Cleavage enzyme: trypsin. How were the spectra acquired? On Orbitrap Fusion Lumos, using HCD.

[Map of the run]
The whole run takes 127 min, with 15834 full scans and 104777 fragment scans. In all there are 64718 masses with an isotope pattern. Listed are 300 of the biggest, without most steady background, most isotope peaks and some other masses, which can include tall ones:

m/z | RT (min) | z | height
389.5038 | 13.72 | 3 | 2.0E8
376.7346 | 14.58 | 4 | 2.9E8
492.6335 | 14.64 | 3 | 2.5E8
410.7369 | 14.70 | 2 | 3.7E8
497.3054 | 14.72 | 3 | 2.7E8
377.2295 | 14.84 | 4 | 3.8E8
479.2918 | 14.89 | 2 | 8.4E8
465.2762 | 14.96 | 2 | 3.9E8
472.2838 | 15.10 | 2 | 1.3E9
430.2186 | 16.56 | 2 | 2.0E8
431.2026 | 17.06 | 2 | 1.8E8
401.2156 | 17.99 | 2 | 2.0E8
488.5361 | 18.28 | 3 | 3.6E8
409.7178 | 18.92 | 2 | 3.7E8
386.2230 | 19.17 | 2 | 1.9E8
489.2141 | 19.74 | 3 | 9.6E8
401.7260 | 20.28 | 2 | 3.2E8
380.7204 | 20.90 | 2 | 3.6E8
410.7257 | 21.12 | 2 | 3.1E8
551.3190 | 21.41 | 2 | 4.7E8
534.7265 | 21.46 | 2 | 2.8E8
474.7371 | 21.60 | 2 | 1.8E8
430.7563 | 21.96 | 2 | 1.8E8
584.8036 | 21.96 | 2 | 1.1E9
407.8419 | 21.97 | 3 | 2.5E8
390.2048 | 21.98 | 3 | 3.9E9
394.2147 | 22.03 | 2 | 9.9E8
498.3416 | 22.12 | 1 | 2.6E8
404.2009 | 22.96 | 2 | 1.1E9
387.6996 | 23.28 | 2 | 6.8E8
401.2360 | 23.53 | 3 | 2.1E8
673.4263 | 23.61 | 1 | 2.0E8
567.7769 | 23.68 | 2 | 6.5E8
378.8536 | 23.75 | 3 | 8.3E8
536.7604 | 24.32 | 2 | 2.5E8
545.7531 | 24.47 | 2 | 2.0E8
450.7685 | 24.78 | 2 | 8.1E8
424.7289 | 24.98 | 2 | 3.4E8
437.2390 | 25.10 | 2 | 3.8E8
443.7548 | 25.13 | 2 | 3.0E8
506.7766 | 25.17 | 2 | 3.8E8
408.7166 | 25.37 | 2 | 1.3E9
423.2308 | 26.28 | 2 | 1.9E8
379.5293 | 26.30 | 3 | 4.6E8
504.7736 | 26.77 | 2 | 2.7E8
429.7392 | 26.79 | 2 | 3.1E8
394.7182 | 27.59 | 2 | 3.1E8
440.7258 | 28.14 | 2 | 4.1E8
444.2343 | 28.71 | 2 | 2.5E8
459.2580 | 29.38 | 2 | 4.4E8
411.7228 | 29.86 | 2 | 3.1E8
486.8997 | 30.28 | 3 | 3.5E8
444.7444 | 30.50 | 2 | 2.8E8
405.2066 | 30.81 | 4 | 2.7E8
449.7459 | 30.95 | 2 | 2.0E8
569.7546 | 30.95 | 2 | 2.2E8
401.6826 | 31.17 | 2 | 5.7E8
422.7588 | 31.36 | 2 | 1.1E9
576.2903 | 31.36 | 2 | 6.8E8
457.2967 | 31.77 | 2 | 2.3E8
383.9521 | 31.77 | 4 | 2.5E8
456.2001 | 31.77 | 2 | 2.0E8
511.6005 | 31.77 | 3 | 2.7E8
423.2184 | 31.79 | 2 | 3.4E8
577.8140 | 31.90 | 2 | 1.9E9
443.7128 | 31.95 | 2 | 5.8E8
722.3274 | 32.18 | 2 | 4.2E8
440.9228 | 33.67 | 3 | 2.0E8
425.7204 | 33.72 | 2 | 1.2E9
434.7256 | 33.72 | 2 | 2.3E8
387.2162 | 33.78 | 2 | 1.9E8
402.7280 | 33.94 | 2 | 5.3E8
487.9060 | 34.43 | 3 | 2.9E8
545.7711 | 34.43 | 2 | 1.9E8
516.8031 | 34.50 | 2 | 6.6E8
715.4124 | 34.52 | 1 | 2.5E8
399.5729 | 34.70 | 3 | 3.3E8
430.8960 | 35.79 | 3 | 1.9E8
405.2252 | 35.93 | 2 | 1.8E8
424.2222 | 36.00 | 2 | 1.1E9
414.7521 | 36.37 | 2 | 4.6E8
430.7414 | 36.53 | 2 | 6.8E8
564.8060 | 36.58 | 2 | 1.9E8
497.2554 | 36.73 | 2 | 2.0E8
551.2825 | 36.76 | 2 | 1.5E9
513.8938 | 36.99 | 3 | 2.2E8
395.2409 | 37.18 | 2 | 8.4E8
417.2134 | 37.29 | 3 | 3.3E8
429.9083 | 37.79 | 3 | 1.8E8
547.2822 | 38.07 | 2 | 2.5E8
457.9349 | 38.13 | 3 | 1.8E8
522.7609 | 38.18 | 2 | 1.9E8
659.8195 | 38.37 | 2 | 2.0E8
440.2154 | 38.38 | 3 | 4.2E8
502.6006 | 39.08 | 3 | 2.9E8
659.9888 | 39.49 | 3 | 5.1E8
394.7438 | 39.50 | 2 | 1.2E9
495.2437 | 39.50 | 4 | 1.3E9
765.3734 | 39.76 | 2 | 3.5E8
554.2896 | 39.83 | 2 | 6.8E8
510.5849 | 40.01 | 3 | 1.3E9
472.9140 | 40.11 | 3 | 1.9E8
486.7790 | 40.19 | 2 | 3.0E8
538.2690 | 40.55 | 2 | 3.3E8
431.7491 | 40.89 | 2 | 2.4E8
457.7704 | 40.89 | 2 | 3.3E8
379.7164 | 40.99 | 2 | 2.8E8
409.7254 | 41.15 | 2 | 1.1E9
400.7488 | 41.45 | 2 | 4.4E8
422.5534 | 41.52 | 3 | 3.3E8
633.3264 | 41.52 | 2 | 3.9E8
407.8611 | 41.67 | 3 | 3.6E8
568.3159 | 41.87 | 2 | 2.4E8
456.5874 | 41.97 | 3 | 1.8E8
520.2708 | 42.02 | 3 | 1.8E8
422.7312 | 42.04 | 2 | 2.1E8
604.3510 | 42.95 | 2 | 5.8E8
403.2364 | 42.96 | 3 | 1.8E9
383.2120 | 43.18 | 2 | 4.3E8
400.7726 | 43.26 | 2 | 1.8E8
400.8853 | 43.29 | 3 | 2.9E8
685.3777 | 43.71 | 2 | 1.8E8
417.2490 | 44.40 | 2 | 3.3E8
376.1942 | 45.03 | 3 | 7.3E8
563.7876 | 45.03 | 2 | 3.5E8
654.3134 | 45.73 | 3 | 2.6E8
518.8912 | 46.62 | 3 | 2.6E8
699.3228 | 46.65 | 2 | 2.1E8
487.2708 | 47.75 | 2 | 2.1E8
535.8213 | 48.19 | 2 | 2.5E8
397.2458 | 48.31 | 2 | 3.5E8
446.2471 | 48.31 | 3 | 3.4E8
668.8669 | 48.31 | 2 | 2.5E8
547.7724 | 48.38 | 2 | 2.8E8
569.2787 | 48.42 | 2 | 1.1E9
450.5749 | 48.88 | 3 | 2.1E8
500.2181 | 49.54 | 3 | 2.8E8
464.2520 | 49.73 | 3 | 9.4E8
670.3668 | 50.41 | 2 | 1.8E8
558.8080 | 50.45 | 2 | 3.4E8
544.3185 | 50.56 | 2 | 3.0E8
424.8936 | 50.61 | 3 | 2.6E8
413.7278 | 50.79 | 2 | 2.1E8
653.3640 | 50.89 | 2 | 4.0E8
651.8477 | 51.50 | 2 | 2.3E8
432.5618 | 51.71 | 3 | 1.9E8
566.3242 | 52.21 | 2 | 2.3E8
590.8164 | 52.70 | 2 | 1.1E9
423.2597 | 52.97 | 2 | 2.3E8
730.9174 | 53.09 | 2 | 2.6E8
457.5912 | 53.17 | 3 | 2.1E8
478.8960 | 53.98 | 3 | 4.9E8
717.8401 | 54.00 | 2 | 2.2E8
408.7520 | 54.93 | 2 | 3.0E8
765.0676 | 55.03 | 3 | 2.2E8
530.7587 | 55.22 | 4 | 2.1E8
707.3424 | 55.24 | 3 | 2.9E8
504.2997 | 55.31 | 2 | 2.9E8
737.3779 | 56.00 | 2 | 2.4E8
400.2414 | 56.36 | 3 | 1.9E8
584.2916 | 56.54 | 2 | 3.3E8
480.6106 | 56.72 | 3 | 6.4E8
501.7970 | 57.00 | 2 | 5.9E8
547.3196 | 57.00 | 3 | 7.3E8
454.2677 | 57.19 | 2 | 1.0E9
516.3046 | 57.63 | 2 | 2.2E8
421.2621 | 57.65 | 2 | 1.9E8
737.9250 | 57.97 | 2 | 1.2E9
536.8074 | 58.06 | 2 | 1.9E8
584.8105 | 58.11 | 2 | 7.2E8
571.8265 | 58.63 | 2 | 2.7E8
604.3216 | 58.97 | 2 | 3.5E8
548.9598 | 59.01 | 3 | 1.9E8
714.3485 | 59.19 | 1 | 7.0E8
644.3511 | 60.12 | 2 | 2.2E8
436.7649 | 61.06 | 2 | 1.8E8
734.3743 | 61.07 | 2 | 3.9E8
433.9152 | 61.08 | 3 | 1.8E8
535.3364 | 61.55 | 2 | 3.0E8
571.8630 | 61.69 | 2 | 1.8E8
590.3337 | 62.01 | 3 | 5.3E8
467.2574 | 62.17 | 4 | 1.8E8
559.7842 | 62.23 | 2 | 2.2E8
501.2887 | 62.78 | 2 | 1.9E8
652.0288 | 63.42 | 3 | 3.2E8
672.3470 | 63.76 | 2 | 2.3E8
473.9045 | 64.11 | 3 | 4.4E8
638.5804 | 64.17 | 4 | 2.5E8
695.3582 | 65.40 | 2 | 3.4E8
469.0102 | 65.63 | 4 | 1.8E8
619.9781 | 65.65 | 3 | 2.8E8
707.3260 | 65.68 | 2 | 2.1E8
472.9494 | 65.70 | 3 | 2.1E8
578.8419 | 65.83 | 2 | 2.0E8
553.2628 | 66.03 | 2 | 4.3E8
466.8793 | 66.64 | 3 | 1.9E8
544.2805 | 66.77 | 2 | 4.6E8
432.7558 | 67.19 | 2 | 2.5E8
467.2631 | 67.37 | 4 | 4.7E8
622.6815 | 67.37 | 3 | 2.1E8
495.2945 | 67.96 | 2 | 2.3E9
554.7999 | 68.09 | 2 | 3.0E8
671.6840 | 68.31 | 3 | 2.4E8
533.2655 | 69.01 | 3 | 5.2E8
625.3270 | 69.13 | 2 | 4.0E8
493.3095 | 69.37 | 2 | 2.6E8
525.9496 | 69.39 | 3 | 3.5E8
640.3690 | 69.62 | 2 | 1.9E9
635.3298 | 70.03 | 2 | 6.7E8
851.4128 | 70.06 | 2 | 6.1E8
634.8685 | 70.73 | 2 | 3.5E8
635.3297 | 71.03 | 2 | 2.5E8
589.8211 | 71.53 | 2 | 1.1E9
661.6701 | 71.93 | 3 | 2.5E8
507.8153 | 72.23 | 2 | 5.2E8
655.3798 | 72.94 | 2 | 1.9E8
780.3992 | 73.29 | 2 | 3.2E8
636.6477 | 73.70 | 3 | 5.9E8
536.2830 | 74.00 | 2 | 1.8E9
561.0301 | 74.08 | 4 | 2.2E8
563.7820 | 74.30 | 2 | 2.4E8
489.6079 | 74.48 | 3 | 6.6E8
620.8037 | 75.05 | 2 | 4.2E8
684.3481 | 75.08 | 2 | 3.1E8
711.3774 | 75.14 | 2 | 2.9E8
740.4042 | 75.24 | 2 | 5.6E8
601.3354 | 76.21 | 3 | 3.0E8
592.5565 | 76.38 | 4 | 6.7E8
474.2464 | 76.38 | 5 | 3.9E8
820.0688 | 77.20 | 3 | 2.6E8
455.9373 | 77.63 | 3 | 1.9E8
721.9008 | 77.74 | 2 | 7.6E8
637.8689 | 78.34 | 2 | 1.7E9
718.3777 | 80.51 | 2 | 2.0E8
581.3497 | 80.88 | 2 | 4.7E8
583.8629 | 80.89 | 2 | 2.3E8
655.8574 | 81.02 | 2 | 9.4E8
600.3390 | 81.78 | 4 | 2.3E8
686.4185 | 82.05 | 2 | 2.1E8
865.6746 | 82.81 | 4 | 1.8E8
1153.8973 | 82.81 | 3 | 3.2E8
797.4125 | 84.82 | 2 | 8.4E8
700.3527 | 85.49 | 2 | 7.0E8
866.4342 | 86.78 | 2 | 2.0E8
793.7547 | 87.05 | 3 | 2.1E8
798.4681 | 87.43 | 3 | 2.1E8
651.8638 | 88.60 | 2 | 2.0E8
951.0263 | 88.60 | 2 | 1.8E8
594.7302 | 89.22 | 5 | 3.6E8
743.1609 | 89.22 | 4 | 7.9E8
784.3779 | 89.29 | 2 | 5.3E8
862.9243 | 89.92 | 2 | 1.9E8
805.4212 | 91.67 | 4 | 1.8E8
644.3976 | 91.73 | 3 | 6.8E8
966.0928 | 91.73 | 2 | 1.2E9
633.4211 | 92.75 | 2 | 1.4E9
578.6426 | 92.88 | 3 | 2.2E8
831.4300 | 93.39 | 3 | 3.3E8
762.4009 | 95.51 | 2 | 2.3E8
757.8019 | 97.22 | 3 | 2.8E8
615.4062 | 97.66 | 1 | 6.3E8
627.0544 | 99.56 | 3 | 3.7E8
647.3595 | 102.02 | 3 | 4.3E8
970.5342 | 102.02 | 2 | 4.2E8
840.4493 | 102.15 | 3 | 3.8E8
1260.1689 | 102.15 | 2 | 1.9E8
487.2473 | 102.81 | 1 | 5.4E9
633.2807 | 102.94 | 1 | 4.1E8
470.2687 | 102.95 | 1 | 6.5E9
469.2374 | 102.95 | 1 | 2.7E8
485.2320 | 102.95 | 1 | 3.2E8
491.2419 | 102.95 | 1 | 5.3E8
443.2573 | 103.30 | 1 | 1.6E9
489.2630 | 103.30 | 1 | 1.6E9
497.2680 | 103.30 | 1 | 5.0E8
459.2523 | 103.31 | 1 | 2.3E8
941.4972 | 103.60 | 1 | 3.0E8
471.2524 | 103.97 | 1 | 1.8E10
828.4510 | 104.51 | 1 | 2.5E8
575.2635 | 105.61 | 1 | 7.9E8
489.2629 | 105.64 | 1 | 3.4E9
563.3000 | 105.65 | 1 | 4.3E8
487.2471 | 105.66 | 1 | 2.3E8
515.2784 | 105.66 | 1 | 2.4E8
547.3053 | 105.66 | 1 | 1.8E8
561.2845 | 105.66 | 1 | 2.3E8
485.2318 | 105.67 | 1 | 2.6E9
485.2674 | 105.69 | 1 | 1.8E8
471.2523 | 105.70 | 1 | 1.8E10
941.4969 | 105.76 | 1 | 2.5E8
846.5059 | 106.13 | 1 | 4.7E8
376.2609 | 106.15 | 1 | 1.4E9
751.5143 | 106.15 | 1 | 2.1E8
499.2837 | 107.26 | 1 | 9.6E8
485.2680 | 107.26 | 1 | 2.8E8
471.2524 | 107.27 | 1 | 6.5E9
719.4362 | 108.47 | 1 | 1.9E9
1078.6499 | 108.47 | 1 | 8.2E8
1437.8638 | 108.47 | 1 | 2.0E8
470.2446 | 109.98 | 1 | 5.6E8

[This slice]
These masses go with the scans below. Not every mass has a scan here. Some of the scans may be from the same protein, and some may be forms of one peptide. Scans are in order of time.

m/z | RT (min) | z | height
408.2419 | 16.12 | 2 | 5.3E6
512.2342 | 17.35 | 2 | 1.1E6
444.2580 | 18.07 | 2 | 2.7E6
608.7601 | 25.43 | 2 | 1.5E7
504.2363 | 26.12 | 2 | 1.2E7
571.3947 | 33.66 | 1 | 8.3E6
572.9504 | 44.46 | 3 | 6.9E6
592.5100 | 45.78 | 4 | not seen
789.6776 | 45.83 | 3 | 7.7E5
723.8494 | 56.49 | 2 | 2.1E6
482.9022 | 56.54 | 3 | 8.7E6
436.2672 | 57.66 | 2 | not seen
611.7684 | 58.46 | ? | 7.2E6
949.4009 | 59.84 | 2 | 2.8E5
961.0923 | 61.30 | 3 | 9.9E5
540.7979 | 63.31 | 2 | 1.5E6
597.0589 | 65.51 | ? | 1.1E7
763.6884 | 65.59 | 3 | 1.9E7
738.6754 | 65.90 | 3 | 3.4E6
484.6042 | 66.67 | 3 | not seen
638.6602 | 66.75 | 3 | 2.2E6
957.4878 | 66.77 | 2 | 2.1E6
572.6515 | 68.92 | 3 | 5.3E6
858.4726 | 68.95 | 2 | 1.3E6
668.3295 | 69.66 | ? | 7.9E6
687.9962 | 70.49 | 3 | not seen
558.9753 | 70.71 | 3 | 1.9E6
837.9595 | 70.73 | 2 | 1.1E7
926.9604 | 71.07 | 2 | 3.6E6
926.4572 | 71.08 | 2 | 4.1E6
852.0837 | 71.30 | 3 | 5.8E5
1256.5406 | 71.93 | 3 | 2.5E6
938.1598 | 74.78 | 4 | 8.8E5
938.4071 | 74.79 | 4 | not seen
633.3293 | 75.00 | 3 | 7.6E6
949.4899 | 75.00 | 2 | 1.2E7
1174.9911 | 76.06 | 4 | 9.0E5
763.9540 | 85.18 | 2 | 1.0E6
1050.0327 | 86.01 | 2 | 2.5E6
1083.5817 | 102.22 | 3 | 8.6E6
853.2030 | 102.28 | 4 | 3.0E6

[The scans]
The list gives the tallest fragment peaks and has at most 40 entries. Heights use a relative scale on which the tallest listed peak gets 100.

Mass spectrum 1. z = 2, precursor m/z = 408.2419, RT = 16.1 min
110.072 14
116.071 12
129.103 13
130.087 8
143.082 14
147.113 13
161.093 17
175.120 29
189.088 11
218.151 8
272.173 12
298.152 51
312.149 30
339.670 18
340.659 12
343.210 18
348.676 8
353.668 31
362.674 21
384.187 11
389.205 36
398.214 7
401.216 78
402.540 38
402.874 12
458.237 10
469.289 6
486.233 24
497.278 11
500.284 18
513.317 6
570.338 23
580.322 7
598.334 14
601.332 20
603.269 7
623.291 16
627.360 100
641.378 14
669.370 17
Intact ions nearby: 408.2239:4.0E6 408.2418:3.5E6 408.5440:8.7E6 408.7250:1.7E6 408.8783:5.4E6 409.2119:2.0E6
Annotation: 129.103 is y1-H2O, 130.087 is y1-NH3, 147.113 is y1, 218.151 is y2, 398.214 is b4, 570.338 is a6, 580.322 is b6-H2O, 598.334 is b6, 641.378 is a7, 669.370 is b7
Likeliest peptide: RGPSVTAK
Match confidence: 90%

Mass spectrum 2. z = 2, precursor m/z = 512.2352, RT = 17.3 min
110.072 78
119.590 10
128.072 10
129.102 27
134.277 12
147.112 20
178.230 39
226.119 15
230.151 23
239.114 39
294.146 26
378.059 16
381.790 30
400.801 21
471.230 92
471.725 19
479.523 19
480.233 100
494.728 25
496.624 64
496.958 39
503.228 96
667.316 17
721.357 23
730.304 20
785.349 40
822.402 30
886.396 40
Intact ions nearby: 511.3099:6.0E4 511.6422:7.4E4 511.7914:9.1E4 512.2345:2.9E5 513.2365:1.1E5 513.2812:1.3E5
Annotation: 110.072 is imm. H, 129.102 is y1-H2O, 147.112 is y1, 230.151 is y2-CH4SO, 239.114 is b2, 294.146 is y2, 480.233 is precursor-CH4SO 2+, 503.228 is precursor-H2O 2+, 730.304 is b6, 785.349 is y6, 822.402 is y7-CH4SO, 886.396 is y7
Likeliest peptide: HTSFQEM[Oxidation]K
Match confidence: 98%

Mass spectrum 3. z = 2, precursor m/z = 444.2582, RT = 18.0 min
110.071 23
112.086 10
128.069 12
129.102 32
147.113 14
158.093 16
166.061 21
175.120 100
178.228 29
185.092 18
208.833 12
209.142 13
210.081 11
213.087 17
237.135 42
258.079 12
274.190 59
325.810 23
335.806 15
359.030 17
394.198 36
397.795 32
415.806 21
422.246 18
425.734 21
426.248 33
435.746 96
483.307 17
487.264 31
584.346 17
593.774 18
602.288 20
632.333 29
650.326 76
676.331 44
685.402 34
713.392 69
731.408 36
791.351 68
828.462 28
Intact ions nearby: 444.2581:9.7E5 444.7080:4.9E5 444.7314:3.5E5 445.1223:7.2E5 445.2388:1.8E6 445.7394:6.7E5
Annotation: 112.086 is imm. R-NH3, 158.093 is y1-NH3, 175.120 is y1, 435.746 is precursor-NH3 2+, 483.307 is b4, 584.346 is b5, 632.333 is y5, 685.402 is a6, 713.392 is b6, 731.408 is y6
Likeliest peptide: RVLNTER
Match confidence: 95%

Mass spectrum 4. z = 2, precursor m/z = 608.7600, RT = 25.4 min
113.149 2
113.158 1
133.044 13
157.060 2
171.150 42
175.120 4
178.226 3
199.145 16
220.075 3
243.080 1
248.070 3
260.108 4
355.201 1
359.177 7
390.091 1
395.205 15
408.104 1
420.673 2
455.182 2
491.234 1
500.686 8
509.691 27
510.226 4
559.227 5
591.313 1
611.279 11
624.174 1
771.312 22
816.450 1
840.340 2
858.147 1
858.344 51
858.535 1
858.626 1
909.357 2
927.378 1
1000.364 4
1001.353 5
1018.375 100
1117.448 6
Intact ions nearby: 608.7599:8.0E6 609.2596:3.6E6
Annotation: 133.044 is imm. C(cam), 171.150 is a2, 175.120 is y1, 199.145 is b2, 220.075 is internal C[Carbamidomethyl]S-CO, 248.070 is internal C[Carbamidomethyl]S, 260.108 is internal VC[Carbamidomethyl], 359.177 is b3, 390.091 is internal C[Carbamidomethyl]SC[Carbamidomethyl]-H2O, 395.205 is y3, 408.104 is internal C[Carbamidomethyl]SC[Carbamidomethyl], 420.673 is y7-H2O 2+, 500.686 is y8-H2O 2+, 509.691 is y8 2+, 559.227 is y9 2+, 611.279 is y5, 771.312 is y6, 840.340 is y7-H2O, 858.344 is y7, 1000.364 is y8-H2O, 1001.353 is y8-NH3, 1018.375 is y8, 1117.448 is y9
Likeliest peptide: VVC[Carbamidomethyl]SC[Carbamidomethyl]TDGYR
Match confidence: 99%

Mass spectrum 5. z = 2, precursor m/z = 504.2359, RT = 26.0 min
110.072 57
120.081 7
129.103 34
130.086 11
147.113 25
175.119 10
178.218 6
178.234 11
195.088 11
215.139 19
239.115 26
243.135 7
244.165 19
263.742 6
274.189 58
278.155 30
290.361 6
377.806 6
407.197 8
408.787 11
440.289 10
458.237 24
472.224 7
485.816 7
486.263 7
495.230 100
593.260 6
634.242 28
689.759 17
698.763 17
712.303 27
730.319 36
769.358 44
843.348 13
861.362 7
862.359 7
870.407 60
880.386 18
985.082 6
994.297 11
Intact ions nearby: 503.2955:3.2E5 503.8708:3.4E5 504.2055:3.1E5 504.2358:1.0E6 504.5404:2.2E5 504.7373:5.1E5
Compared with scan 2, the neutral mass is about 16.00 Da lighter. Recurring here: scan 2's b2, b6 and y1. Shifted by that mass: that scan's y2 to 278.155, y6 to 769.358, y7 to 870.407.
Annotation: 110.072 is imm. H, 120.081 is imm. F, 129.103 is y1-H2O, 130.086 is y1-NH3, 147.113 is y1, 239.115 is b2, 278.155 is y2, 407.197 is y3, 495.230 is precursor-H2O 2+, 712.303 is b6-H2O, 730.319 is b6, 769.358 is y6, 843.348 is b7-H2O, 861.362 is b7, 862.359 is b7 isotope, 870.407 is y7
Likeliest peptide: HTSFQEMK
Match confidence: 99%

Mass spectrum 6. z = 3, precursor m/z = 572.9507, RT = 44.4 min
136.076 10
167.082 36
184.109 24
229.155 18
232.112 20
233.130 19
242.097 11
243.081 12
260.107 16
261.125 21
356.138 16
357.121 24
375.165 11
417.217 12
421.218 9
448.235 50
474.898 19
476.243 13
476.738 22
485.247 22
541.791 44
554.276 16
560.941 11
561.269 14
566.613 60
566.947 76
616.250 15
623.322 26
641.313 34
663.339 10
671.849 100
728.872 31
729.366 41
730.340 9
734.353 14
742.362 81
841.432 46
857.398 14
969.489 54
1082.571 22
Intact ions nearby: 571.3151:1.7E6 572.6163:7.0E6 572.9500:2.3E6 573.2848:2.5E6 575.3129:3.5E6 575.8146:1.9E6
Annotation: 136.076 is imm. Y, 232.112 is a2, 233.130 is internal PY-CO, 242.097 is b2-H2O, 243.081 is b2-NH3, 260.107 is b2, 261.125 is internal PY, 356.138 is b3-H2O, 357.121 is b3-NH3, 375.165 is internal NPY, 417.217 is y3, 421.218 is y7 2+, 448.235 is y11 3+, 476.243 is y8-H2O 2+, 476.738 is y8-NH3 2+, 485.247 is y8 2+, 541.791 is y9 2+, 554.276 is y4, 566.613 is precursor-H2O 3+, 566.947 is precursor-NH3 3+, 616.250 is b5-H2O, 623.322 is y10 2+, 641.313 is y5, 663.339 is y11-NH3 2+, 671.849 is y11 2+, 728.872 is y12 2+, 742.362 is y6, 841.432 is y7, 857.398 is b7-H2O, 969.489 is y8, 1082.571 is y9
Likeliest peptide: QMNPYIQVTSHQNR picked at isotope +1
Match confidence: 90%
Source protein: Ubiquitin-like modifier-activating enzyme 1 (Uba1, Q02053)

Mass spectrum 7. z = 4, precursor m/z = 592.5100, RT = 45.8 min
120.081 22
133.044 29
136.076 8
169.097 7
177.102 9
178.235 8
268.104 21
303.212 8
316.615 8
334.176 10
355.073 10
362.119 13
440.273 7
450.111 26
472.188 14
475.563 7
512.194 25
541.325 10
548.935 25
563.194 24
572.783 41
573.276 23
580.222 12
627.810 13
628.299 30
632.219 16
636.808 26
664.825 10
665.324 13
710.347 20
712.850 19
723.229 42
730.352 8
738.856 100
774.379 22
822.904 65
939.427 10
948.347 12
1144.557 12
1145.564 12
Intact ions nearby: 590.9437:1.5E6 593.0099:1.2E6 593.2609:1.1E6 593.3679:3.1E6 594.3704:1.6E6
Annotation: 120.081 is imm. F, 133.044 is a1, 169.097 is internal PA, 303.212 is y2, 334.176 is y8 3+, 440.273 is y3, 450.111 is b3, 541.325 is y4, 548.935 is y15 3+, 563.194 is b4, 572.783 is y10 2+, 627.810 is y11-H2O 2+, 628.299 is y11-NH3 2+, 636.808 is y11 2+, 710.347 is y12 2+, 723.229 is b5, 730.352 is y13-NH3 2+, 738.856 is y13 2+, 774.379 is y14 2+, 822.904 is y15 2+, 948.347 is b8, 1144.557 is y10, 1145.564 is y10 isotope
Likeliest peptide: C[Carbamidomethyl]EC[Carbamidomethyl]IC[Carbamidomethyl]PAGFQGSAC[Carbamidomethyl]EVTHRK
Match confidence: 99%

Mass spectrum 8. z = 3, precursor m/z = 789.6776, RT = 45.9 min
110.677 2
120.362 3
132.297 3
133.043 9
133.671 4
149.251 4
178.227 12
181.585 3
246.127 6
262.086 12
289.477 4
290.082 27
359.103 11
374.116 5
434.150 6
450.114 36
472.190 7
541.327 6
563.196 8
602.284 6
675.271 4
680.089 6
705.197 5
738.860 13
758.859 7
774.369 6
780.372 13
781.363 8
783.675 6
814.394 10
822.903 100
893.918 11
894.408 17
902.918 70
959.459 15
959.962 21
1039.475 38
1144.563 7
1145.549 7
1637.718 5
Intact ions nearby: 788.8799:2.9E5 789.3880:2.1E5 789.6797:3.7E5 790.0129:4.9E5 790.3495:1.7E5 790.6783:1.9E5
The same neutral mass as scan 7, at another charge and at about the same time. The peaks in common include scan 7's b3, b4, y4, y10, y13 2+, y14 2+ and y15 2+.
Annotation: 133.043 is a1, 262.086 is a2, 290.082 is b2, 450.114 is b3, 541.327 is y4, 563.196 is b4, 738.860 is y13 2+, 774.369 is y14 2+, 783.675 is precursor-H2O 3+, 814.394 is y15-NH3 2+, 822.903 is y15 2+, 893.918 is y16-H2O 2+, 894.408 is y16-NH3 2+, 902.918 is y16 2+, 959.459 is y17 2+, 959.962 is y17 2+ isotope, 1039.475 is y18 2+, 1144.563 is y10
Likeliest peptide: C[Carbamidomethyl]EC[Carbamidomethyl]IC[Carbamidomethyl]PAGFQGSAC[Carbamidomethyl]EVTHRK
Match confidence: 90%

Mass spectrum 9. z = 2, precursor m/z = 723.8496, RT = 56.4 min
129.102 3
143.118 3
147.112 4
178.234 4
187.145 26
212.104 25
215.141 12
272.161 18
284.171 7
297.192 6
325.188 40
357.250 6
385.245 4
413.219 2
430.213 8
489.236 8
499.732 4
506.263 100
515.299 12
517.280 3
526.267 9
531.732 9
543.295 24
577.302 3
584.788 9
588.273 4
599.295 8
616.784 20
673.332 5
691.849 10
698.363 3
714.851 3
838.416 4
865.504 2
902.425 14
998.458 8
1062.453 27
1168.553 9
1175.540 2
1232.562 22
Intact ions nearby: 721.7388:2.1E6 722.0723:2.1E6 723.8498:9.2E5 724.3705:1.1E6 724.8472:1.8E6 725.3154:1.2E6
Annotation: 129.102 is y1-H2O, 147.112 is y1, 187.145 is a2, 215.141 is b2, 272.161 is b3, 284.171 is y2, 357.250 is a4, 385.245 is b4, 413.219 is y3, 499.732 is y8-CH4SO 2+, 531.732 is y8 2+, 584.788 is y10-CH4SO 2+, 588.273 is y9 2+, 599.295 is y4, 616.784 is y10 2+, 673.332 is y11 2+, 691.849 is precursor-CH4SO 2+, 698.363 is y5, 714.851 is precursor-H2O 2+, 902.425 is y7, 998.458 is y8-CH4SO, 1062.453 is y8, 1175.540 is y9, 1232.562 is y10
Likeliest peptide: TLGLC[Carbamidomethyl]GM[Oxidation]VWEHK
Match confidence: 99%

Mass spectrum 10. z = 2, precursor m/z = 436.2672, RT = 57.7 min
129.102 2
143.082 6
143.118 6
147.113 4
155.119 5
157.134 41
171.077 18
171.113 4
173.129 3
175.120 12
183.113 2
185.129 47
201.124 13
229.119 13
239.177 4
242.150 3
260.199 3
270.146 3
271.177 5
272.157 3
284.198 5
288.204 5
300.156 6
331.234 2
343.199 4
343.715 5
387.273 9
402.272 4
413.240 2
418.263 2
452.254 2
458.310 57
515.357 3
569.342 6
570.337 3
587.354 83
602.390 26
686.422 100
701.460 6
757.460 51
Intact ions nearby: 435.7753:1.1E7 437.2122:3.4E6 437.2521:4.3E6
Annotation: 129.102 is y1-H2O, 147.113 is y1, 173.129 is a2, 183.113 is b2-H2O, 201.124 is b2, 260.199 is y2, 331.234 is y3, 402.272 is y4, 452.254 is b5-H2O
Likeliest peptide: SLAPTAAIK
Match confidence: 70%
Runners-up: DIAGIAALK (15%)
The evidence is split between these peptides.

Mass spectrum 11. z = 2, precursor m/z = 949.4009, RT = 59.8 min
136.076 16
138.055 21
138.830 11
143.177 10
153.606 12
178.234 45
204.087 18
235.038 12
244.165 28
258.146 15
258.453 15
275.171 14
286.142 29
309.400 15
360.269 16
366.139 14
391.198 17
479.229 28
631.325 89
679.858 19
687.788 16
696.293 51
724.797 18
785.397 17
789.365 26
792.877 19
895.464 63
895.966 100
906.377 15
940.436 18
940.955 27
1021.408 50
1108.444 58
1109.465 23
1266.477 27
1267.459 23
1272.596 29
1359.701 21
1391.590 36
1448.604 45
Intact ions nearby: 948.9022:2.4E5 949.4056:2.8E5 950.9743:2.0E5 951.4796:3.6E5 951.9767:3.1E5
Annotation: 136.076 is imm. Y, 258.146 is a3, 275.171 is y2, 286.142 is b3, 631.325 is y5, 687.788 is y11-NH3 2+, 696.293 is y11 2+, 724.797 is y12 2+, 789.365 is b7, 906.377 is y7, 1021.408 is y8, 1108.444 is y9, 1266.477 is b11, 1391.590 is y11, 1448.604 is y12
Likeliest peptide: LGDYGPWSDC[Carbamidomethyl]DPC[Carbamidomethyl]VQK picked at isotope +1
Match confidence: 99%

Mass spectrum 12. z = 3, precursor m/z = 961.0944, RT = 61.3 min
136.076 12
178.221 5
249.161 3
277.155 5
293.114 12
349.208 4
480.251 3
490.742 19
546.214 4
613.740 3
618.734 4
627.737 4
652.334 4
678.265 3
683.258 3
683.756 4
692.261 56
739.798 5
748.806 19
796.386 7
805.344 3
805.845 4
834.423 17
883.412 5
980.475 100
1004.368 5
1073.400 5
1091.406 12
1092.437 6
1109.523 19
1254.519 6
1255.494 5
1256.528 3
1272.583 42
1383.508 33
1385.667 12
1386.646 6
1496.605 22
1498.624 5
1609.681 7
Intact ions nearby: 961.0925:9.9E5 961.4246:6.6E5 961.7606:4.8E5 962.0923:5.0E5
Annotation: 136.076 is imm. Y, 249.161 is internal IY-CO, 277.155 is internal IY, 293.114 is internal YE, 349.208 is y3, 480.251 is y4, 490.742 is y10 2+, 546.214 is b9 2+, 618.734 is b10-H2O 2+, 627.737 is b10 2+, 652.334 is y6, 683.258 is b11-H2O 2+, 683.756 is b11-NH3 2+, 692.261 is b11 2+, 739.798 is b12-H2O 2+, 748.806 is b12 2+, 796.386 is y8, 805.344 is b13 2+, 805.845 is b13 2+ isotope, 883.412 is y9, 980.475 is y10, 1004.368 is b8, 1073.400 is b9-H2O, 1091.406 is b9, 1109.523 is y11, 1272.583 is y12, 1383.508 is b11, 1385.667 is y13, 1496.605 is b12, 1609.681 is b13
Likeliest peptide: C[Carbamidomethyl]IRNDDDDSYEIIYEPSGSTAMTTK
Match confidence: 99%

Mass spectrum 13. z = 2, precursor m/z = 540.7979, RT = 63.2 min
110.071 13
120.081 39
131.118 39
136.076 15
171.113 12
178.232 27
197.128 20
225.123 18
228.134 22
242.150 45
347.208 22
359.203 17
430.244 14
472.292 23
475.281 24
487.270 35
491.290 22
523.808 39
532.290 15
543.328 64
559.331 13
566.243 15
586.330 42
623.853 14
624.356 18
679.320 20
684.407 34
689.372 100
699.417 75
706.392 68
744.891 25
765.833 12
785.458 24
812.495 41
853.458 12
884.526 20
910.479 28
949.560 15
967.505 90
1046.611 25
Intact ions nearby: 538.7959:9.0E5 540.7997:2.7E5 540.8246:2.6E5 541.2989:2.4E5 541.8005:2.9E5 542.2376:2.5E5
Annotation: 120.081 is imm. F, 136.076 is imm. Y, 171.113 is b2, 228.134 is b3, 359.203 is y3, 472.292 is y4, 532.290 is precursor-NH3 2+, 543.328 is y5, 689.372 is y6-NH3, 706.392 is y6, 853.458 is y7, 910.479 is y8, 967.505 is y9
Likeliest peptide: IGGFYALSPR
Match confidence: 99%

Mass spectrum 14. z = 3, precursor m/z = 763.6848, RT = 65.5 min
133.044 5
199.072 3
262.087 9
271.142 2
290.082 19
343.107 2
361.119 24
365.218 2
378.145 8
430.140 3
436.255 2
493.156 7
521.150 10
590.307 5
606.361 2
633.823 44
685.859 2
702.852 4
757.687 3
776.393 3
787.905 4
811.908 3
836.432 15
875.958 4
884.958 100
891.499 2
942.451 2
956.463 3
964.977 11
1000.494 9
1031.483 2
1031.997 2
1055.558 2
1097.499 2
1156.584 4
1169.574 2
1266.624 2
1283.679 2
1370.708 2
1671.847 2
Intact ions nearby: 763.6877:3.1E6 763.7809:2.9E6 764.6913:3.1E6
Annotation: 133.044 is a1, 262.087 is a2, 290.082 is b2, 343.107 is b3-H2O, 361.119 is b3, 365.218 is y3, 436.255 is y4, 493.156 is a4, 521.150 is b4, 606.361 is y6, 685.859 is y14 2+, 757.687 is precursor-H2O 3+, 787.905 is y16 2+, 836.432 is y17 2+, 875.958 is y18-H2O 2+, 884.958 is y18 2+, 891.499 is y9, 956.463 is y19-NH3 2+, 964.977 is y19 2+, 1000.494 is y20 2+, 1283.679 is y13, 1370.708 is y14, 1671.847 is y17
Likeliest peptide: C[Carbamidomethyl]EAC[Carbamidomethyl]PPGFSGPTHEGVGLAFAK
Match confidence: 99%

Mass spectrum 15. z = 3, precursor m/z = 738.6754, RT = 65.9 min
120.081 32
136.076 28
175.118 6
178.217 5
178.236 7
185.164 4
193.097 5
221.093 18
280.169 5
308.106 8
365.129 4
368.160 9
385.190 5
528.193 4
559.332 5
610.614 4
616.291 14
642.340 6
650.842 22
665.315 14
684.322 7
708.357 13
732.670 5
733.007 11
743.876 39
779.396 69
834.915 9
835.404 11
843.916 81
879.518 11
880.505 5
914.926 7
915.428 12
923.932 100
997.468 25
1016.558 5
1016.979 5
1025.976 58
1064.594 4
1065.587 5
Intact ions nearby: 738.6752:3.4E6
Annotation: 120.081 is imm. F, 136.076 is imm. Y, 175.118 is y1, 193.097 is a2, 221.093 is b2, 280.169 is y4 2+, 308.106 is internal FC[Carbamidomethyl], 365.129 is internal GFC[Carbamidomethyl], 368.160 is b3, 528.193 is b4, 559.332 is y4, 616.291 is y15 3+, 650.842 is y10 2+, 665.315 is y16 3+, 684.322 is y17 3+, 708.357 is y11 2+, 732.670 is precursor-H2O 3+, 733.007 is precursor-H2O 3+ isotope, 743.876 is y12 2+, 779.396 is y13 2+, 834.915 is y14-H2O 2+, 835.404 is y14-NH3 2+, 843.916 is y14 2+, 914.926 is y15-H2O 2+, 915.428 is y15-H2O 2+ isotope, 923.932 is y15 2+, 997.468 is y16 2+, 1016.979 is y17-H2O 2+, 1025.976 is y17 2+
Likeliest peptide: YGFC[Carbamidomethyl]EAADQFHTLDEVRR
Match confidence: 99%

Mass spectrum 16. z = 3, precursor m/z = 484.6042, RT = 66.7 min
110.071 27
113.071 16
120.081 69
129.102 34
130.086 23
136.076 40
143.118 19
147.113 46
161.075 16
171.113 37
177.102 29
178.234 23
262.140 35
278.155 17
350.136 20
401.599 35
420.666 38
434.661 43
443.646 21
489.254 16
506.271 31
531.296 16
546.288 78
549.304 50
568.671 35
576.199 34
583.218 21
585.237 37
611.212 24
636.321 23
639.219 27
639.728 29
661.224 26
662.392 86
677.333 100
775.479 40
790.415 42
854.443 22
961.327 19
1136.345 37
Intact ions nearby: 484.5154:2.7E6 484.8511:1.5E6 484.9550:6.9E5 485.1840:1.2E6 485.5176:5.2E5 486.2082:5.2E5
Annotation: 129.102 is y1-H2O, 130.086 is y1-NH3, 136.076 is imm. Y, 143.118 is internal GI-CO, 147.113 is y1, 171.113 is internal GI, 262.140 is y2, 531.296 is b5-H2O, 546.288 is y5, 549.304 is b5, 662.392 is b6, 677.333 is y6, 775.479 is b7, 790.415 is y7
Likeliest peptide: KGISYLLMGQVDK
Match confidence: 99%

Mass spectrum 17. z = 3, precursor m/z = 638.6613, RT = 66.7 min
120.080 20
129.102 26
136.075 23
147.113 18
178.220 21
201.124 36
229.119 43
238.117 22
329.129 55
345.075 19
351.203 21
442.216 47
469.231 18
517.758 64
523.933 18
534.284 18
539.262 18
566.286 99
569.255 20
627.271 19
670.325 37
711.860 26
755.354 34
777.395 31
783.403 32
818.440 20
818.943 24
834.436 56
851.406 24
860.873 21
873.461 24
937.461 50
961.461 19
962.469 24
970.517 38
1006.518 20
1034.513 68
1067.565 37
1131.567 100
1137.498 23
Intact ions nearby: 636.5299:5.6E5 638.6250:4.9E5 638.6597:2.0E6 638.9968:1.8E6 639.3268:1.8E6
Annotation: 136.075 is imm. Y, 201.124 is a2, 229.119 is b2, 329.129 is internal PAC[Carbamidomethyl], 442.216 is internal IPAC[Carbamidomethyl], 469.231 is y8 2+, 517.758 is y9 2+, 534.284 is y10-CH4SO 2+, 566.286 is y10 2+, 670.325 is b6, 783.403 is b7, 873.461 is y8-CH4SO, 937.461 is y8, 970.517 is y9-CH4SO, 1034.513 is y9, 1067.565 is y10-CH4SO, 1131.567 is y10
Likeliest peptide: EVIPAC[Carbamidomethyl]LPPPNYM[Oxidation]VAAR
Match confidence: 90%

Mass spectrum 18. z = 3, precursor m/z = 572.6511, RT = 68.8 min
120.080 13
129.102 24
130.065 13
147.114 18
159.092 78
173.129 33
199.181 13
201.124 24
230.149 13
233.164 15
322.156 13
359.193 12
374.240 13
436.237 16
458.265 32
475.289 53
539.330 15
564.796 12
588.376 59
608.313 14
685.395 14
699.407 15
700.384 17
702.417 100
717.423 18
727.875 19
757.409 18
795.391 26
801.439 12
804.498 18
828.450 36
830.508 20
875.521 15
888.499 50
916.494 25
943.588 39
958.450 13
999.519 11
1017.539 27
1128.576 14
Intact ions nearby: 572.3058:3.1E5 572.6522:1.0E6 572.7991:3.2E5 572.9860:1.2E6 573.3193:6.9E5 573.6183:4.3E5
Annotation: 129.102 is y1-H2O, 147.114 is y1, 159.092 is imm. W, 230.149 is b2, 359.193 is b3, 374.240 is y3, 436.237 is y7-NH3 2+, 458.265 is b4, 475.289 is y4, 564.796 is b9 2+, 588.376 is y5, 685.395 is y6-NH3, 699.407 is b6, 702.417 is y6, 828.450 is b7, 888.499 is y7, 999.519 is y8-H2O, 1017.539 is y8, 1128.576 is b9
Likeliest peptide: TKEVIQEWNLTNIK
Match confidence: 99%

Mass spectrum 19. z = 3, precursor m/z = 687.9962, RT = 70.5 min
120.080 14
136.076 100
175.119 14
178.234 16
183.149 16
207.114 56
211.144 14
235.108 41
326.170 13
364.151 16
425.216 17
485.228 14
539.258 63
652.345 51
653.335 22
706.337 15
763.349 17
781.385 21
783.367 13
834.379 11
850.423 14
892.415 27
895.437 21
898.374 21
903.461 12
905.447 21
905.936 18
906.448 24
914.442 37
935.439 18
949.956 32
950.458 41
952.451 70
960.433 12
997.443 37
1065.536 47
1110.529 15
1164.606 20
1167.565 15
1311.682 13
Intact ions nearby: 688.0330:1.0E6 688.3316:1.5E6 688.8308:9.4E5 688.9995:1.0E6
Annotation: 120.080 is imm. F, 136.076 is imm. Y, 175.119 is y1, 207.114 is a2, 235.108 is b2, 364.151 is b3, 425.216 is y3, 539.258 is y4, 652.345 is y5, 781.385 is y6, 895.437 is y7, 898.374 is b7, 914.442 is y15 2+, 949.956 is y16 2+, 950.458 is y16 2+ isotope, 952.451 is y8, 997.443 is b8, 1065.536 is y9, 1110.529 is b9, 1164.606 is y10, 1311.682 is y11
Likeliest peptide: YAEYSHFVLGNELNSYR
Match confidence: 99%

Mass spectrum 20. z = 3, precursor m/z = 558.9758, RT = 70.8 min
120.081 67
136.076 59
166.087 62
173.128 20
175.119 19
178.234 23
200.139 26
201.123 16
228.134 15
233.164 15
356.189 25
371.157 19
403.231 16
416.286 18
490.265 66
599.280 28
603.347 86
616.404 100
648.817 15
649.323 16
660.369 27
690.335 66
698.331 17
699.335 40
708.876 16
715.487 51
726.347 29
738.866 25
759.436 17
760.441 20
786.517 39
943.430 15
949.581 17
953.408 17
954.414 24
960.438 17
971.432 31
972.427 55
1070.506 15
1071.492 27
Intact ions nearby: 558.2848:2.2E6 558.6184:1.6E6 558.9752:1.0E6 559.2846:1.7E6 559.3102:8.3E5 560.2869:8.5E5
Annotation: 136.076 is imm. Y, 200.139 is a2, 228.134 is b2, 356.189 is b3, 371.157 is internal PGSE, 416.286 is y4, 616.404 is y6, 660.369 is y13 2+, 726.347 is b7, 786.517 is y8, 943.430 is b9-NH3, 949.581 is y9, 960.438 is b9
Likeliest peptide: NLQPGSEYAVSLVAVK
Match confidence: 90%
Probable co-eluting peptide: AHFNLDESGVLSLDR [z=3] - 175.119 is y1, 403.231 is y3, 490.265 is y4, 603.347 is y5, 698.331 is b6, 759.436 is y7

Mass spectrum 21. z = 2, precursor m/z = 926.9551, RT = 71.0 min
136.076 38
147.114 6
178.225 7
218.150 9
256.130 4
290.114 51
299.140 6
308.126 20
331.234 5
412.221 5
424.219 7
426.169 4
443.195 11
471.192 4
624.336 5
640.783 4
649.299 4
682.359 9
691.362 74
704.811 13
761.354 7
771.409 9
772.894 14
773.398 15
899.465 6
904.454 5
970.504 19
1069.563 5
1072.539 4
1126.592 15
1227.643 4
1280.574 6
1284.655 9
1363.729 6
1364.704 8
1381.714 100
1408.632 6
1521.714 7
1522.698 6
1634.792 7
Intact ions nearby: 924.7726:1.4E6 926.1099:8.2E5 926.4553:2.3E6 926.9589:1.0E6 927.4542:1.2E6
Annotation: 136.076 is imm. Y, 147.114 is y1, 256.130 is internal PGT, 290.114 is b3-H2O, 308.126 is b3, 412.221 is internal PGTGV, 424.219 is y3, 443.195 is a4, 471.192 is b4, 624.336 is y5, 682.359 is y13-H2O 2+, 691.362 is y13 2+, 771.409 is y6, 772.894 is y14 2+, 773.398 is y14 2+ isotope, 899.465 is y7, 970.504 is y8, 1069.563 is y9, 1126.592 is y10, 1227.643 is y11, 1284.655 is y12, 1381.714 is y13
Likeliest peptide: GSYYPGTGVAQFSINYK picked at isotope +1
Match confidence: 99%

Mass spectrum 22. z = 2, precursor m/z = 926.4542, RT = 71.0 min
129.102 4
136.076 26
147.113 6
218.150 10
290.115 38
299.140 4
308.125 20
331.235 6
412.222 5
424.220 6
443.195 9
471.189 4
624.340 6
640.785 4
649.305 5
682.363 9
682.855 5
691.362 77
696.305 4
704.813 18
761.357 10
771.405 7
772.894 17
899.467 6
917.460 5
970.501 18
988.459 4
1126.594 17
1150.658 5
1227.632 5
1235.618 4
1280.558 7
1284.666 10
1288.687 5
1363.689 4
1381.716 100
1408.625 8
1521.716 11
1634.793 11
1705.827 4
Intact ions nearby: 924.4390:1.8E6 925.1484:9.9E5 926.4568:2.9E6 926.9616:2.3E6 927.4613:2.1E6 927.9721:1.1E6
Annotation: 129.102 is y1-H2O, 136.076 is imm. Y, 147.113 is y1, 290.115 is b3-H2O, 308.125 is b3, 412.222 is internal PGTGV, 424.220 is y3, 443.195 is a4, 471.189 is b4, 624.340 is y5, 682.363 is y13-H2O 2+, 691.362 is y13 2+, 771.405 is y6, 772.894 is y14 2+, 899.467 is y7, 970.501 is y8, 1126.594 is y10, 1227.632 is y11, 1284.666 is y12, 1381.716 is y13
Likeliest peptide: GSYYPGTGVAQFSINYK
Match confidence: 99%
Probable co-eluting peptide: TLNDMRQEYEQLIAK [z=2] - 218.150 is y2, 331.235 is y3, 988.459 is b8, 1280.558 is b10, 1408.625 is b11, 1634.793 is b13, 1705.827 is b14

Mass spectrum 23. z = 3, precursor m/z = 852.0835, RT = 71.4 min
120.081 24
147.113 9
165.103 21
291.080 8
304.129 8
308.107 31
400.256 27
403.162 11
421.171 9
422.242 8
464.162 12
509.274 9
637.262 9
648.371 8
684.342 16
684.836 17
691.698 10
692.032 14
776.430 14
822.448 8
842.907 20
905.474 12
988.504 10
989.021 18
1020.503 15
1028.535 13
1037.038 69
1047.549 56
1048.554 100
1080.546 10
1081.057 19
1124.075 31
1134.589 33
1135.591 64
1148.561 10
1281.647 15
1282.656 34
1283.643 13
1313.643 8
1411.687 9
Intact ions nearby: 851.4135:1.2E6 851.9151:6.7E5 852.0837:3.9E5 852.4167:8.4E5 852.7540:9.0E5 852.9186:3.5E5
Annotation: 120.081 is imm. F, 147.113 is y1, 308.107 is b2, 400.256 is y4, 464.162 is b4-H2O, 648.371 is y6, 776.430 is y8, 905.474 is y9, 1020.503 is y10, 1037.038 is y20 2+, 1080.546 is y21 2+, 1081.057 is y21 2+ isotope, 1124.075 is y22 2+, 1148.561 is y11
Likeliest peptide: FC[Carbamidomethyl]SSPPALKDGFVQDEGATFPVGK
Match confidence: 90%
Probable co-eluting peptide: FGSEFSPELQASFQK [z=2] - 421.171 is b4, 422.242 is y3, 509.274 is y4, 1047.549 is y9, 1134.589 is y10, 1281.647 is y11

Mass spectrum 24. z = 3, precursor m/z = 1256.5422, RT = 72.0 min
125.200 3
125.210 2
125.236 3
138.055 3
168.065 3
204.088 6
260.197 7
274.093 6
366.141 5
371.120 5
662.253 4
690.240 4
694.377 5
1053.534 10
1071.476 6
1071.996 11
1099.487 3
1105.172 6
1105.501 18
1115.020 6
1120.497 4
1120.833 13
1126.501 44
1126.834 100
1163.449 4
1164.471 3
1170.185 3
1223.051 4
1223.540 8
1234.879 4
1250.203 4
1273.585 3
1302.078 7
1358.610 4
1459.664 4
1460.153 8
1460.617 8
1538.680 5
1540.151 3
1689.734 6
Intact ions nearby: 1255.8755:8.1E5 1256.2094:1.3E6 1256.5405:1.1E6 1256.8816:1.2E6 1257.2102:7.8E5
Annotation: 260.197 is y2, 371.120 is b4-H2O, 690.240 is b7, 694.377 is y6, 1053.534 is y9, 1071.476 is y19 2+, 1115.020 is y20 2+, 1163.449 is b12, 1223.051 is y22 2+, 1250.203 is precursor-NH3 3+, 1273.585 is y23 2+, 1302.078 is y24 2+, 1358.610 is y25 2+, 1459.664 is y27 2+, 1460.153 is y27 2+ isotope, 1538.680 is y29 2+
Likeliest peptide: GDSEPGM[Oxidation]GTSDLGTSESPAEEETC[Carbamidomethyl]SGKPFDAFTDLK picked at isotope +2
Match confidence: 75%
Runners-up: GDSEP[Oxidation]GMGTSDLGTSESPAEEETC[Carbamidomethyl]SGKPFDAFTDLK picked at isotope +2 (15%)
Same sequence; the site is what is uncertain.

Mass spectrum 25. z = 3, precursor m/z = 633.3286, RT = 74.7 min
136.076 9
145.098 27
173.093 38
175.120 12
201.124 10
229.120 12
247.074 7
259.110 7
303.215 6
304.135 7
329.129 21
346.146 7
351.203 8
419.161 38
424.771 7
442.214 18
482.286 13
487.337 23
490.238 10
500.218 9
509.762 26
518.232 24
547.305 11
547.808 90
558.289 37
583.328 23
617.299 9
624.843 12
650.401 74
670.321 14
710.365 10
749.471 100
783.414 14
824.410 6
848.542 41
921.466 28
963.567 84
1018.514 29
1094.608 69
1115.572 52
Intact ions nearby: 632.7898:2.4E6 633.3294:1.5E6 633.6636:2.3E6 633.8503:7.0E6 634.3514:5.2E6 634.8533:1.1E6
Compared with scan 17, the neutral mass is about 16.00 Da lighter. The peaks in common include that scan's b2, b6 and b7. Shifted by that mass, divided by the ion's charge: scan 17's y8 to 921.466, y9 to 1018.514, y9 2+ to 509.762, y10 to 1115.572, y10 2+ to 558.289.
Annotation: 136.076 is imm. Y, 175.120 is y1, 201.124 is a2, 229.120 is b2, 329.129 is internal PAC[Carbamidomethyl], 442.214 is internal IPAC[Carbamidomethyl], 509.762 is y9 2+, 547.305 is y5, 558.289 is y10 2+, 670.321 is b6, 710.365 is y6, 783.414 is b7, 824.410 is y7, 921.466 is y8, 1018.514 is y9, 1115.572 is y10
Likeliest peptide: EVIPAC[Carbamidomethyl]LPPPNYMVAAR
Match confidence: 99%

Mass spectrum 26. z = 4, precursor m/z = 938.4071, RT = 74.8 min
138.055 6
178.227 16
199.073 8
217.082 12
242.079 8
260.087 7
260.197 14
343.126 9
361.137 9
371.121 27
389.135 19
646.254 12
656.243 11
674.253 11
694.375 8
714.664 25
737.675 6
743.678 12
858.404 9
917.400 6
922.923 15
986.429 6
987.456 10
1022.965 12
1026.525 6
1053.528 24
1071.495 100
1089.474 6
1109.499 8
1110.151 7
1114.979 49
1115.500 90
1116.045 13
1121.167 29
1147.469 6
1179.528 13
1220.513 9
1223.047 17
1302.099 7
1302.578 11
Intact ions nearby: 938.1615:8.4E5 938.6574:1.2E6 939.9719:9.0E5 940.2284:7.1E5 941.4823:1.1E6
Annotation: 199.073 is internal SE-H2O, 217.082 is internal SE, 242.079 is b3-H2O, 260.087 is b3, 260.197 is y2, 361.137 is a4, 371.121 is b4-H2O, 389.135 is b4, 646.254 is a7, 656.243 is b7-H2O, 674.253 is b7, 694.375 is y6, 714.664 is y19 3+, 743.678 is y20 3+, 858.404 is y15 2+, 922.923 is y16 2+, 987.456 is y17 2+, 1022.965 is y18 2+, 1053.528 is y9, 1071.495 is y19 2+, 1121.167 is y32 3+, 1147.469 is b12, 1179.528 is y21 2+, 1223.047 is y22 2+, 1302.099 is y24 2+
Likeliest peptide: GDSEPGMGTSDLGTSESPAEEETC[Carbamidomethyl]SGKPFDAFTDLK picked at isotope +1
Match confidence: 90%

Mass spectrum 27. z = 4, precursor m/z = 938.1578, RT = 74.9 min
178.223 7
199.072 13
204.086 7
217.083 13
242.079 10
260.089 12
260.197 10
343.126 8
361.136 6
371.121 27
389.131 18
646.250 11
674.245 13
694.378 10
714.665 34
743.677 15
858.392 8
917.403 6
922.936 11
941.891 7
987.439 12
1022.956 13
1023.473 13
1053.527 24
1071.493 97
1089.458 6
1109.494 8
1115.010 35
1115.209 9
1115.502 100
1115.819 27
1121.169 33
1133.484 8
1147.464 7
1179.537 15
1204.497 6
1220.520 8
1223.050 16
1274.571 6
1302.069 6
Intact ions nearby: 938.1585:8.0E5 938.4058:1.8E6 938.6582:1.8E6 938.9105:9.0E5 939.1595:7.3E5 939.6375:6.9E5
Annotation: 199.072 is internal SE-H2O, 217.083 is internal SE, 242.079 is b3-H2O, 260.089 is b3, 260.197 is y2, 361.136 is a4, 371.121 is b4-H2O, 389.131 is b4, 646.250 is a7, 674.245 is b7, 694.378 is y6, 714.665 is y19 3+, 743.677 is y20 3+, 858.392 is y15 2+, 922.936 is y16 2+, 987.439 is y17 2+, 1022.956 is y18 2+, 1053.527 is y9, 1071.493 is y19 2+, 1115.010 is y20 2+, 1121.169 is y32 3+, 1147.464 is b12, 1179.537 is y21 2+, 1204.497 is b13, 1223.050 is y22 2+, 1302.069 is y24 2+
Likeliest peptide: GDSEPGMGTSDLGTSESPAEEETC[Carbamidomethyl]SGKPFDAFTDLK
Match confidence: 90%

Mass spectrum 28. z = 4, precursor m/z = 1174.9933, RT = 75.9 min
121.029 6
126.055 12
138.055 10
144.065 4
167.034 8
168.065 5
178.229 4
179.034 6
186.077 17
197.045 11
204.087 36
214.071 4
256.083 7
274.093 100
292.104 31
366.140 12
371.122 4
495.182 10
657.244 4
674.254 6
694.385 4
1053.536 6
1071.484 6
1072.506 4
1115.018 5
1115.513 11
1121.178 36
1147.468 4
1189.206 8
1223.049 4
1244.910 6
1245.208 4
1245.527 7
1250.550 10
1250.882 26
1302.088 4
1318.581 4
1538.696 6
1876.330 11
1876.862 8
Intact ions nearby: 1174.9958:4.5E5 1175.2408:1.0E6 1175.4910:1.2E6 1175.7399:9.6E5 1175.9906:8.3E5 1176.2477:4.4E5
Annotation: -
Likeliest peptide: no peptide assigned

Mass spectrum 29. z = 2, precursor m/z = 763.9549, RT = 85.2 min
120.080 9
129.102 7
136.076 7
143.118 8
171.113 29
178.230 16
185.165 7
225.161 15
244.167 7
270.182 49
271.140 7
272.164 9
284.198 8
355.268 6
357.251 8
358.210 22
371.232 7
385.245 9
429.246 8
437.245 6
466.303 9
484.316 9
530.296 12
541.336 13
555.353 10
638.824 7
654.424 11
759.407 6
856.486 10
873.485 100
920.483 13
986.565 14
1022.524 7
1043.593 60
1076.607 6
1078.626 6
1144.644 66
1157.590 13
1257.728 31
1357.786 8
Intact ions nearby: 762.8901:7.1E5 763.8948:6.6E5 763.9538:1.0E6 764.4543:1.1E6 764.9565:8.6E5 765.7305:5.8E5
Annotation: 120.080 is imm. F, 129.102 is y1-H2O, 143.118 is a2, 171.113 is b2, 270.182 is b3, 272.164 is internal LTG, 284.198 is internal AVL, 358.210 is y3, 371.232 is internal VLTG, 385.245 is internal AVLT, 429.246 is y4, 437.245 is y8 2+, 466.303 is b5-H2O, 484.316 is b5, 530.296 is y5, 541.336 is b6, 654.424 is b7, 759.407 is y7-NH3, 873.485 is y8, 986.565 is y9, 1043.593 is y10, 1144.644 is y11, 1257.728 is y12
Likeliest peptide: VAVLTGLPFVTAPNK
Match confidence: 99%

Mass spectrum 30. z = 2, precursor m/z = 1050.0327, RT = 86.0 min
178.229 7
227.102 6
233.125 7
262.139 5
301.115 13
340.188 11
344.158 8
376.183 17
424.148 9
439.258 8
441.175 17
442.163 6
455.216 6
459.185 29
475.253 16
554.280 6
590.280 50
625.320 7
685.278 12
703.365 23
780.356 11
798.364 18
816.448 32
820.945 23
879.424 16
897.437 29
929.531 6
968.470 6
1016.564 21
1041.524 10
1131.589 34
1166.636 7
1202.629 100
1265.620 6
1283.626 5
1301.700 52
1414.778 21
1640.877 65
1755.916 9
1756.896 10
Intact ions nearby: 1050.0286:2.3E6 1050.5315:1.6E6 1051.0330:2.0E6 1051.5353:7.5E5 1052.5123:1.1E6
Annotation: 227.102 is internal PE, 262.139 is y2, 301.115 is internal GQD, 340.188 is internal PEL, 344.158 is b4, 376.183 is y3, 439.258 is internal PELV, 441.175 is b5-H2O, 442.163 is b5-NH3, 455.216 is internal DPEL, 459.185 is b5, 475.253 is y4, 590.280 is y5, 625.320 is internal PELVAD, 685.278 is b7, 703.365 is y6, 780.356 is b8-H2O, 798.364 is b8, 816.448 is y7, 820.945 is y15 2+, 879.424 is b9-H2O, 897.437 is b9, 929.531 is y8, 968.470 is b10, 1016.564 is y9, 1041.524 is precursor-NH3 2+, 1131.589 is y10, 1202.629 is y11, 1283.626 is b13, 1301.700 is y12, 1414.778 is y13, 1640.877 is y15, 1755.916 is y16
Likeliest peptide: GTGQDPELVADSILIDVNDK
Match confidence: 99%

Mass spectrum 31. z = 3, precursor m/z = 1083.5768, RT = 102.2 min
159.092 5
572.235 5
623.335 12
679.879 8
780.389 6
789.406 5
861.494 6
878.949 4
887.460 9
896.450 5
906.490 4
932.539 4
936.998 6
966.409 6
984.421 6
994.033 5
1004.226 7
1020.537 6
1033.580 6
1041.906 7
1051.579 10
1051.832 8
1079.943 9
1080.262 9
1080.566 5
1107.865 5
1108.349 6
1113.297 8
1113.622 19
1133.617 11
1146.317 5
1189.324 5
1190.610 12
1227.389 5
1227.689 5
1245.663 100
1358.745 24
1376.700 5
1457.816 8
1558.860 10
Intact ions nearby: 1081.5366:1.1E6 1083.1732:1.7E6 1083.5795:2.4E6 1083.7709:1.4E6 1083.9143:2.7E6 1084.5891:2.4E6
Annotation: 159.092 is imm. W, 623.335 is y12 2+, 679.879 is y13 2+, 780.389 is b14-H2O 2+, 789.406 is b14 2+, 861.494 is y8, 887.460 is b16-H2O 2+, 896.450 is b16 2+, 906.490 is b8, 932.539 is y9, 936.998 is y18 2+, 994.033 is b18-NH3 2+, 1020.537 is b9, 1033.580 is y10, 1133.617 is b10, 1190.610 is b11, 1245.663 is y12, 1358.745 is y13, 1376.700 is b12, 1457.816 is y14, 1558.860 is y15
Likeliest peptide: GLAHLWDLNLGWNSLTVLPDTAFQGLAGLR
Match confidence: 90%

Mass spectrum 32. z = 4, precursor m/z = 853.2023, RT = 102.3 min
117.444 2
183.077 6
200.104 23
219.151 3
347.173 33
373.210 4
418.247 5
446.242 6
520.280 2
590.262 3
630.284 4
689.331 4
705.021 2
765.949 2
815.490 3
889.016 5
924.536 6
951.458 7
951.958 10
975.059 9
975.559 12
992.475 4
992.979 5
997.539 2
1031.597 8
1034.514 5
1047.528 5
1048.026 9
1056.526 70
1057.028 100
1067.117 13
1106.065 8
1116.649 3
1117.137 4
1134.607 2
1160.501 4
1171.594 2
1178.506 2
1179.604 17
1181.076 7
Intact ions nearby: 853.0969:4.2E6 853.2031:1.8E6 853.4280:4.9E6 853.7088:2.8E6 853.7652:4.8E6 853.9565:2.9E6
Annotation: 373.210 is y3, 520.280 is y4, 590.262 is b6, 689.331 is b7, 765.949 is y14 2+, 815.490 is y15 2+, 889.016 is y16 2+, 924.536 is y17 2+, 975.059 is y18 2+, 975.559 is y18 2+ isotope, 997.539 is y9, 1031.597 is y19 2+, 1067.117 is y20 2+, 1116.649 is y21 2+, 1134.607 is y10, 1160.501 is b12-H2O, 1178.506 is b12
Likeliest peptide: SM[Oxidation]QGGLVGSDETVALTAFVVIALHHGLAVFPEK
Match confidence: 90%

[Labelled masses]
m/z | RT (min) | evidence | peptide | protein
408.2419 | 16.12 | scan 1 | RGPSVTAK | -
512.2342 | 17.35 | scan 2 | HTSFQEM[Oxidation]K | -
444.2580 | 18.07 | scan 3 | RVLNTER | -
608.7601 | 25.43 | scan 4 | VVC[Carbamidomethyl]SC[Carbamidomethyl]TDGYR | -
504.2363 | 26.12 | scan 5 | HTSFQEMK | -
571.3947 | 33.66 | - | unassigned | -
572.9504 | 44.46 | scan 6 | QMNPYIQVTSHQNR picked at isotope +1 | Uba1
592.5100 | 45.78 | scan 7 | C[Carbamidomethyl]EC[Carbamidomethyl]IC[Carbamidomethyl]PAGFQGSAC[Carbamidomethyl]EVTHRK | -
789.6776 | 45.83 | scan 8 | C[Carbamidomethyl]EC[Carbamidomethyl]IC[Carbamidomethyl]PAGFQGSAC[Carbamidomethyl]EVTHRK | -
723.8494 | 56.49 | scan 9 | TLGLC[Carbamidomethyl]GM[Oxidation]VWEHK | -
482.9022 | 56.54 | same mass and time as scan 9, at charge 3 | TLGLC[Carbamidomethyl]GM[Oxidation]VWEHK | -
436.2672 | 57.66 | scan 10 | SLAPTAAIK (uncertain) | -
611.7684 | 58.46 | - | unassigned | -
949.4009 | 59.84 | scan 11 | LGDYGPWSDC[Carbamidomethyl]DPC[Carbamidomethyl]VQK picked at isotope +1 | -
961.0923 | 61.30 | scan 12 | C[Carbamidomethyl]IRNDDDDSYEIIYEPSGSTAMTTK | -
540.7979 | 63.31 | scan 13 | IGGFYALSPR | -
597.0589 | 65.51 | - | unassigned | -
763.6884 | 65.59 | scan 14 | C[Carbamidomethyl]EAC[Carbamidomethyl]PPGFSGPTHEGVGLAFAK | -
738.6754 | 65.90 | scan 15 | YGFC[Carbamidomethyl]EAADQFHTLDEVRR | -
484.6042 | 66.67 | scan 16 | KGISYLLMGQVDK | -
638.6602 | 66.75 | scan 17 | EVIPAC[Carbamidomethyl]LPPPNYM[Oxidation]VAAR | -
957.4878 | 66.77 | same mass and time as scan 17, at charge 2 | EVIPAC[Carbamidomethyl]LPPPNYM[Oxidation]VAAR | -
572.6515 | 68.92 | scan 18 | TKEVIQEWNLTNIK | -
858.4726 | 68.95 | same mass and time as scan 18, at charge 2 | TKEVIQEWNLTNIK | -
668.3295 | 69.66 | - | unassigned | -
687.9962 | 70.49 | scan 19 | YAEYSHFVLGNELNSYR | -
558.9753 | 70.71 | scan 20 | NLQPGSEYAVSLVAVK | -
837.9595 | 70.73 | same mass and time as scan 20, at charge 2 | NLQPGSEYAVSLVAVK | -
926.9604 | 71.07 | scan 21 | GSYYPGTGVAQFSINYK picked at isotope +1 | -
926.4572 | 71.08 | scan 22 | GSYYPGTGVAQFSINYK | -
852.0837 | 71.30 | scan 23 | FC[Carbamidomethyl]SSPPALKDGFVQDEGATFPVGK | -
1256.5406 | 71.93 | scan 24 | GDSEPGM[Oxidation]GTSDLGTSESPAEEETC[Carbamidomethyl]SGKPFDAFTDLK picked at isotope +2 (site uncertain) | -
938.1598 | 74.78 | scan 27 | GDSEPGMGTSDLGTSESPAEEETC[Carbamidomethyl]SGKPFDAFTDLK | -
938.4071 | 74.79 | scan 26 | GDSEPGMGTSDLGTSESPAEEETC[Carbamidomethyl]SGKPFDAFTDLK picked at isotope +1 | -
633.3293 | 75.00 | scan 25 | EVIPAC[Carbamidomethyl]LPPPNYMVAAR | -
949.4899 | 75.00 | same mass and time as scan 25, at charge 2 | EVIPAC[Carbamidomethyl]LPPPNYMVAAR | -
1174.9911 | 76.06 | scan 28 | unassigned | -
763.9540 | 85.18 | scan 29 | VAVLTGLPFVTAPNK | -
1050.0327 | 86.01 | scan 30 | GTGQDPELVADSILIDVNDK | -
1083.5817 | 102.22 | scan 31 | GLAHLWDLNLGWNSLTVLPDTAFQGLAGLR | -
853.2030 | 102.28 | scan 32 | SM[Oxidation]QGGLVGSDETVALTAFVVIALHHGLAVFPEK | -